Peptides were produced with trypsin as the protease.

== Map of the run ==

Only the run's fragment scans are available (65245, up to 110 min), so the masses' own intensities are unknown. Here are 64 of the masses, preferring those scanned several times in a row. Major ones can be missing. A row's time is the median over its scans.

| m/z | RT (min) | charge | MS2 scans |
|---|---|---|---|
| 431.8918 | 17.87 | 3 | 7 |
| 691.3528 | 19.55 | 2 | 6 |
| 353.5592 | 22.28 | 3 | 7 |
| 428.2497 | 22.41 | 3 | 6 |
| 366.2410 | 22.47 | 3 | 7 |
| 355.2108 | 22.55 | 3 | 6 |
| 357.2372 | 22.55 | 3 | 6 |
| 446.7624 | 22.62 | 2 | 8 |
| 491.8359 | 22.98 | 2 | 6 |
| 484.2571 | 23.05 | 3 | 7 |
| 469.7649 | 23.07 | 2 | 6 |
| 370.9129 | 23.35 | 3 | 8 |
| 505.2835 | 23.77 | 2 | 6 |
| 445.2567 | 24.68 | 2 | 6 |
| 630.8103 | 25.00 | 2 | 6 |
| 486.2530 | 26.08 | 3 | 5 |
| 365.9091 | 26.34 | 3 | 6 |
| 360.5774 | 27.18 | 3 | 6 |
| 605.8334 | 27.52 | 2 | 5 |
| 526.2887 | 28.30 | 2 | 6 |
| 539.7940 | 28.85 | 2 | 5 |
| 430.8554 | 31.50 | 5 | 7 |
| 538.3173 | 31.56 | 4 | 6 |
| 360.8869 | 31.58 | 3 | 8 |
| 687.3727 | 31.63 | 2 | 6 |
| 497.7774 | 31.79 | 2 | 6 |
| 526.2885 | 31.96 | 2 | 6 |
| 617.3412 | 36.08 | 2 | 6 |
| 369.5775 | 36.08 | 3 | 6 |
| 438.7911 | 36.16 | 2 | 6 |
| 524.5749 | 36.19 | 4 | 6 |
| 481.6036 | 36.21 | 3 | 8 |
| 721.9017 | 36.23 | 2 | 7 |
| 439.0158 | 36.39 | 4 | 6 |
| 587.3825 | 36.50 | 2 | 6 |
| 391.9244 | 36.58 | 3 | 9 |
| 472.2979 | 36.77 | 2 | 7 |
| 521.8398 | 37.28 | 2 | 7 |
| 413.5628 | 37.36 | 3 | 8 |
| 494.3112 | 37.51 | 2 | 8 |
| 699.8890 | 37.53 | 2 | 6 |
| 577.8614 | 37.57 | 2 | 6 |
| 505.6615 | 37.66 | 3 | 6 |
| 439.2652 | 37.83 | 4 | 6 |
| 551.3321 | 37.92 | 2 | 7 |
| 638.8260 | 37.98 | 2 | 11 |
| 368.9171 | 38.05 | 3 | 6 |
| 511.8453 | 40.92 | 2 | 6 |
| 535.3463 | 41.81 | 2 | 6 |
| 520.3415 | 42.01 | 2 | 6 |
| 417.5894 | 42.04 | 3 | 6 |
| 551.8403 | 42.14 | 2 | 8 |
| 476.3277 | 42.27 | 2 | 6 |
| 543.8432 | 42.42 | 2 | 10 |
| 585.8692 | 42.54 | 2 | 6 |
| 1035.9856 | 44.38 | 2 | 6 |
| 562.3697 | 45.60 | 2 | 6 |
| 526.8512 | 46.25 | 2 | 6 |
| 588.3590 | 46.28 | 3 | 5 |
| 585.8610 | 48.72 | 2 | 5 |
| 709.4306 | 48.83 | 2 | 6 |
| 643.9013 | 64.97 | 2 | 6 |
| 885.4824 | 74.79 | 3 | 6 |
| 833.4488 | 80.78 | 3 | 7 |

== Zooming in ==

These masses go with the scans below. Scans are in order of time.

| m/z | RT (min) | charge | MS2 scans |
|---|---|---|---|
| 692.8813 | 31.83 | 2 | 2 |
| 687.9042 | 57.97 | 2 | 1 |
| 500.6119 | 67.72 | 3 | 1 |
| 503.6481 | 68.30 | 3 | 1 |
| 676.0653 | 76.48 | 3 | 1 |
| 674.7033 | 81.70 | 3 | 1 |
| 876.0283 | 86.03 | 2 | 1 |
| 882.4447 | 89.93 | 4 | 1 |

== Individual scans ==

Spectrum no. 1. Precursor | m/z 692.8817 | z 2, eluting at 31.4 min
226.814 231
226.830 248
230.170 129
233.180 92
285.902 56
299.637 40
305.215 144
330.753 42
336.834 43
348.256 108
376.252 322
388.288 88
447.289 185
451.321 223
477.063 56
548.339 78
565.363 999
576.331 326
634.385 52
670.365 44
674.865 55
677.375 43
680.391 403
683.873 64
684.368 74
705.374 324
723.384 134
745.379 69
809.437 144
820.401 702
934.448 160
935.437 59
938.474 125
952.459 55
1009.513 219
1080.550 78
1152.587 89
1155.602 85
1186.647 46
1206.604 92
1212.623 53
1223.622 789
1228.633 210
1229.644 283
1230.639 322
What it could be:
#1 [TMTpro]-AAEEN[Deamidated]NK[TMTpro] (high, 99%)
Identified fragments: y1 at 451.32, y2 at 565.36, y3 at 680.39, y4 at 809.44, y5 at 938.47, y6 at 1009.51, b1 at 376.25, b2 at 447.29, b3 at 576.33, b4 at 705.37, b5 at 820.40, b6 at 934.45, a1 at 348.26, a3 at 548.34, a4 at 677.38, parent-H2O 2+ at 683.87, parent-NH3 2+ at 684.37, whole tag at 305.22

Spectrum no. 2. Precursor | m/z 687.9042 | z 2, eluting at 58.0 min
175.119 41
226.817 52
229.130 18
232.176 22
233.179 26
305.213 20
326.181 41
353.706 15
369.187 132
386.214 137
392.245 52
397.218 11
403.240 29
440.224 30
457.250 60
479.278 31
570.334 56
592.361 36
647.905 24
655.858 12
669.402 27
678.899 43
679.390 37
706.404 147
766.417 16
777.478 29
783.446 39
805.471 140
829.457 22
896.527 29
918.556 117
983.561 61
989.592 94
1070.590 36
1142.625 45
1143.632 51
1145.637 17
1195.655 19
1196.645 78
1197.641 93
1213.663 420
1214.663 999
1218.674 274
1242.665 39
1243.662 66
What it could be:
#1 [TMTpro]-SSLNVLAPGGR (high, 99%)
Identified fragments: y1 at 175.12, y4 at 386.21, y5 at 457.25, y5 2+ at 229.13, y6 at 570.33, y7 at 669.40, y8 at 783.45, y9 at 896.53, y10 at 983.56, b1 at 392.25, b2 at 479.28, b3 at 592.36, b4 at 706.40, b5 at 805.47, b6 at 918.56, b7 at 989.59, y4-NH3 at 369.19, y5-NH3 at 440.22, y8-NH3 at 766.42, a5 at 777.48, parent-H2O 2+ at 678.90, parent-NH3 2+ at 679.39, whole tag at 305.21

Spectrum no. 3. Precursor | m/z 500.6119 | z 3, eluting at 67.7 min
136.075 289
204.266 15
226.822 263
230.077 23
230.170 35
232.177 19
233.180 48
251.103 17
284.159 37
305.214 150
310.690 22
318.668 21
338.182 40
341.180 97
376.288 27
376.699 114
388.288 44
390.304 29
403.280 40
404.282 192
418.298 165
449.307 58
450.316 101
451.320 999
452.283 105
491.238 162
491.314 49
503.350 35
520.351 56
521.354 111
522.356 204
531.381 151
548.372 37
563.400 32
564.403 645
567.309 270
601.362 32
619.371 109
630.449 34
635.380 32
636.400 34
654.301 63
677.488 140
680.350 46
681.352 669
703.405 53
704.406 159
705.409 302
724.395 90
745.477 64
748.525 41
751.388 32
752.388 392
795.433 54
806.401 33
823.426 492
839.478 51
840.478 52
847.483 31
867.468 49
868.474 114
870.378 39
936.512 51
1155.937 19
What it could be:
#1 [TMTpro]-IIVDTYGGMAR (fairly high, 90%)
Identified fragments: y5 at 491.24, y6 at 654.30, y8 at 870.38, b1 at 418.30, b2 at 531.38, b3 at 630.45, b4 at 745.48, a1 at 390.30, imm(Y) at 136.08, whole tag at 305.21

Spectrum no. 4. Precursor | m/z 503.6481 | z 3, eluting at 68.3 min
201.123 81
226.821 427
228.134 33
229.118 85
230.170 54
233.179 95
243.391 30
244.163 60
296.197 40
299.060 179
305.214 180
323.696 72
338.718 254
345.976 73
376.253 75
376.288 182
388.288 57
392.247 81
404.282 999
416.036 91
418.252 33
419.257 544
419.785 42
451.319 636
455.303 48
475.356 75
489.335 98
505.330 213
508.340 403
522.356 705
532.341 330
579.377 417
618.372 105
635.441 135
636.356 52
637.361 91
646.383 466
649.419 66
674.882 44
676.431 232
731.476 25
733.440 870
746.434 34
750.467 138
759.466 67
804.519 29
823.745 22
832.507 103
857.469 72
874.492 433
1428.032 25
What it could be:
#1 [TMTpro]-NINLDIAK[TMTpro] (high, 99%)
Identified fragments: y1 at 451.32, y2 at 522.36, y3 at 635.44, y4 at 750.47, b1 at 419.26, b2 at 532.34, b3 at 646.38, b4 at 759.47, b5 at 874.49, y2-NH3 at 505.33, y4-NH3 at 733.44, b5-NH3 at 857.47, a4 at 731.48, internal LD-CO at 201.12, internal IN at 228.13, internal LD at 229.12, whole tag at 305.21

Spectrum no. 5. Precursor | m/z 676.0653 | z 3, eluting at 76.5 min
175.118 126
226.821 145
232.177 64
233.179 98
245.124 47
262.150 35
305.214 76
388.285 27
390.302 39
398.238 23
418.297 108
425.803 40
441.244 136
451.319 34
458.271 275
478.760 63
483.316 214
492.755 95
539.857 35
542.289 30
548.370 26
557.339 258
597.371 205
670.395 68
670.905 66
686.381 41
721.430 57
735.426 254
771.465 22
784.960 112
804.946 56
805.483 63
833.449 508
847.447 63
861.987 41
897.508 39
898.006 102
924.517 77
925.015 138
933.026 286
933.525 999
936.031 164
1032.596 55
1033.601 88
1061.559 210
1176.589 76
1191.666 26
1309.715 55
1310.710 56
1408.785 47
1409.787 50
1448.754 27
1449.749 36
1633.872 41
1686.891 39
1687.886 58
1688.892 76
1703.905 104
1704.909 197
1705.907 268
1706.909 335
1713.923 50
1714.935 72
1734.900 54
What it could be:
#1 [TMTpro]-LK[TMTpro]DLDFEVPVSR (high, 99%)
Identified fragments: y1 at 175.12, y2 at 262.15, y4 at 458.27, y5 at 557.34, y6 at 686.38, y7 at 833.45, y9 at 1061.56, y10 at 1176.59, y11 2+ at 804.95, b1 at 418.30, b2 2+ at 425.80, b3 2+ at 483.32, b4 2+ at 539.86, b5 2+ at 597.37, b6 2+ at 670.91, b7 2+ at 735.43, b8 2+ at 784.96, y2-NH3 at 245.12, y4-NH3 at 441.24, a1 at 390.30, whole tag at 305.21

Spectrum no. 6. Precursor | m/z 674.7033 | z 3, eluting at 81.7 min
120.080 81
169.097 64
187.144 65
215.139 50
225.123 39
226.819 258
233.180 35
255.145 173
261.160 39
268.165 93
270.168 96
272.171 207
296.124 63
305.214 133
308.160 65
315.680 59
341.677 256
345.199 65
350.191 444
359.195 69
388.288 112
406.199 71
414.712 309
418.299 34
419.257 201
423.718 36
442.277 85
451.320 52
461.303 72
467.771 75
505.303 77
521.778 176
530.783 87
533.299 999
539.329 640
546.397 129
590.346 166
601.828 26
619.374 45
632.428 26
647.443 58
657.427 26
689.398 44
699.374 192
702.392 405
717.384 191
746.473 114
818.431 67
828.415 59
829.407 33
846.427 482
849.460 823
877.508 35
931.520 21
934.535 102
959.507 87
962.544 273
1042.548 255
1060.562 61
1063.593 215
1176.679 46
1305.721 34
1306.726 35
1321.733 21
What it could be:
#1 [TMTpro]-NNPSELTIFYPAVPR (high, 99%)
Identified fragments: y2 at 272.17, y4 at 442.28, y5 at 539.33, y5 2+ at 270.17, y6 at 702.39, y7 at 849.46, y8 at 962.54, y9 at 1063.59, y10 at 1176.68, y11 at 1305.72, b1 at 419.26, b2 at 533.30, b4 at 717.38, b5 at 846.43, b6 at 959.51, b7 at 1060.56, y2-NH3 at 255.15, b4-H2O at 699.37, b5-H2O at 828.42, b5-NH3 at 829.41, b7-H2O at 1042.55, a2 at 505.30, a5 at 818.43, a6 at 931.52, internal PA at 169.10, internal LT-CO at 187.14, internal LT at 215.14, internal IF at 261.16, internal PAV at 268.17, imm(F) at 120.08, whole tag at 305.21, y11 isotope at 1306.73

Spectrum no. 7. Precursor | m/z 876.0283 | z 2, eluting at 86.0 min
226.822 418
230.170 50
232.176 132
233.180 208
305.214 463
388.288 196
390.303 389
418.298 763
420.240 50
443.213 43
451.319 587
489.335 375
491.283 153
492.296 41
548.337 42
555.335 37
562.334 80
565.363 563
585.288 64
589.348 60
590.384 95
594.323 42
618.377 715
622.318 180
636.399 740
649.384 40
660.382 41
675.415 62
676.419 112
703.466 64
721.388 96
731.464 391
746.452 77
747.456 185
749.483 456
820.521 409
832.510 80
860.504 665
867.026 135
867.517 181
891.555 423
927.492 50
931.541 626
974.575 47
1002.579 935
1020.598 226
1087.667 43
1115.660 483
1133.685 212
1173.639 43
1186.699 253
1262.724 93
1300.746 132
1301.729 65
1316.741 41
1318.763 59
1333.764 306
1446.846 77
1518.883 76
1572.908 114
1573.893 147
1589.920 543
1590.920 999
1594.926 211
What it could be:
#1 [TMTpro]-IAELEAALANK[TMTpro] (high, 99%)
Identified fragments: y1 at 451.32, y2 at 565.36, y3 at 636.40, y4 at 749.48, y5 at 820.52, y6 at 891.56, y7 at 1020.60, y8 at 1133.69, y9 at 1262.72, y10 at 1333.76, b1 at 418.30, b2 at 489.34, b3 at 618.38, b4 at 731.46, b5 at 860.50, b6 at 931.54, b7 at 1002.58, b8 at 1115.66, b9 at 1186.70, b10 at 1300.75, y2-NH3 at 548.34, y10-NH3 at 1316.74, a1 at 390.30, a3 at 590.38, a4 at 703.47, a5 at 832.51, a8 at 1087.67, parent-H2O 2+ at 867.03, parent-NH3 2+ at 867.52, internal AELE at 443.21, whole tag at 305.21

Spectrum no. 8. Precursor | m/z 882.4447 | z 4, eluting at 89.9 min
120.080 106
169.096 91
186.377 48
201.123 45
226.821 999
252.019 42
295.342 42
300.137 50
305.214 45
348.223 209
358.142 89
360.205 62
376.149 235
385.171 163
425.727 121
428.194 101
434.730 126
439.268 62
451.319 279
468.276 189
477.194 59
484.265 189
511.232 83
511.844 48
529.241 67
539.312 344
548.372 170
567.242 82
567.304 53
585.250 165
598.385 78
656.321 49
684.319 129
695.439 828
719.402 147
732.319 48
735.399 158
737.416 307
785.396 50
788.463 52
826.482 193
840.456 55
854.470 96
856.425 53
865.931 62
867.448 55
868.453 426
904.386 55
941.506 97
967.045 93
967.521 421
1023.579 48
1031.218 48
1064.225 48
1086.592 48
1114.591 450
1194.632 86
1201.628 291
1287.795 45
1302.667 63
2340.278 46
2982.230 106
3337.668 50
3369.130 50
What it could be:
#1 [TMTpro]-YAPTMVFPTADAEVPAMQTPYDMPFK[TMTpro] (high, 99%)
Identified fragments: y1 at 451.32, y2 at 598.39, y3 at 695.44, y3 2+ at 348.22, y4 at 826.48, y5 at 941.51, y7 at 1201.63, y8 at 1302.67, b1 at 468.28, b2 at 539.31, b4 at 737.42, b5 at 868.45, b6 at 967.52, b7 at 1114.59, y12-H2O 2+ at 856.43, b4-H2O at 719.40, a5 at 840.46, a7 at 1086.59, internal AP at 169.10, internal PAM at 300.14, internal PYD at 376.15, internal PTAD at 385.17, internal PAMQ at 428.19, internal TPYD at 477.19, internal PAMQT at 529.24, internal PTADAE at 585.25, imm(F) at 120.08, whole tag at 305.21

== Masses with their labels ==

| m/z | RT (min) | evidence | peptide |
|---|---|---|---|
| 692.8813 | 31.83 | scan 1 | [TMTpro]-AAEEN[Deamidated]NK[TMTpro] |
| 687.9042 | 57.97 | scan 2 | [TMTpro]-SSLNVLAPGGR |
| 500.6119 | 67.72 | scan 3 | [TMTpro]-IIVDTYGGMAR |
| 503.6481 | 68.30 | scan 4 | [TMTpro]-NINLDIAK[TMTpro] |
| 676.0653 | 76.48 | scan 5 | [TMTpro]-LK[TMTpro]DLDFEVPVSR |
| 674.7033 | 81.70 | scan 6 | [TMTpro]-NNPSELTIFYPAVPR |
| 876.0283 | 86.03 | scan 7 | [TMTpro]-IAELEAALANK[TMTpro] |
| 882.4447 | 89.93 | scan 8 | [TMTpro]-YAPTMVFPTADAEVPAMQTPYDMPFK[TMTpro] |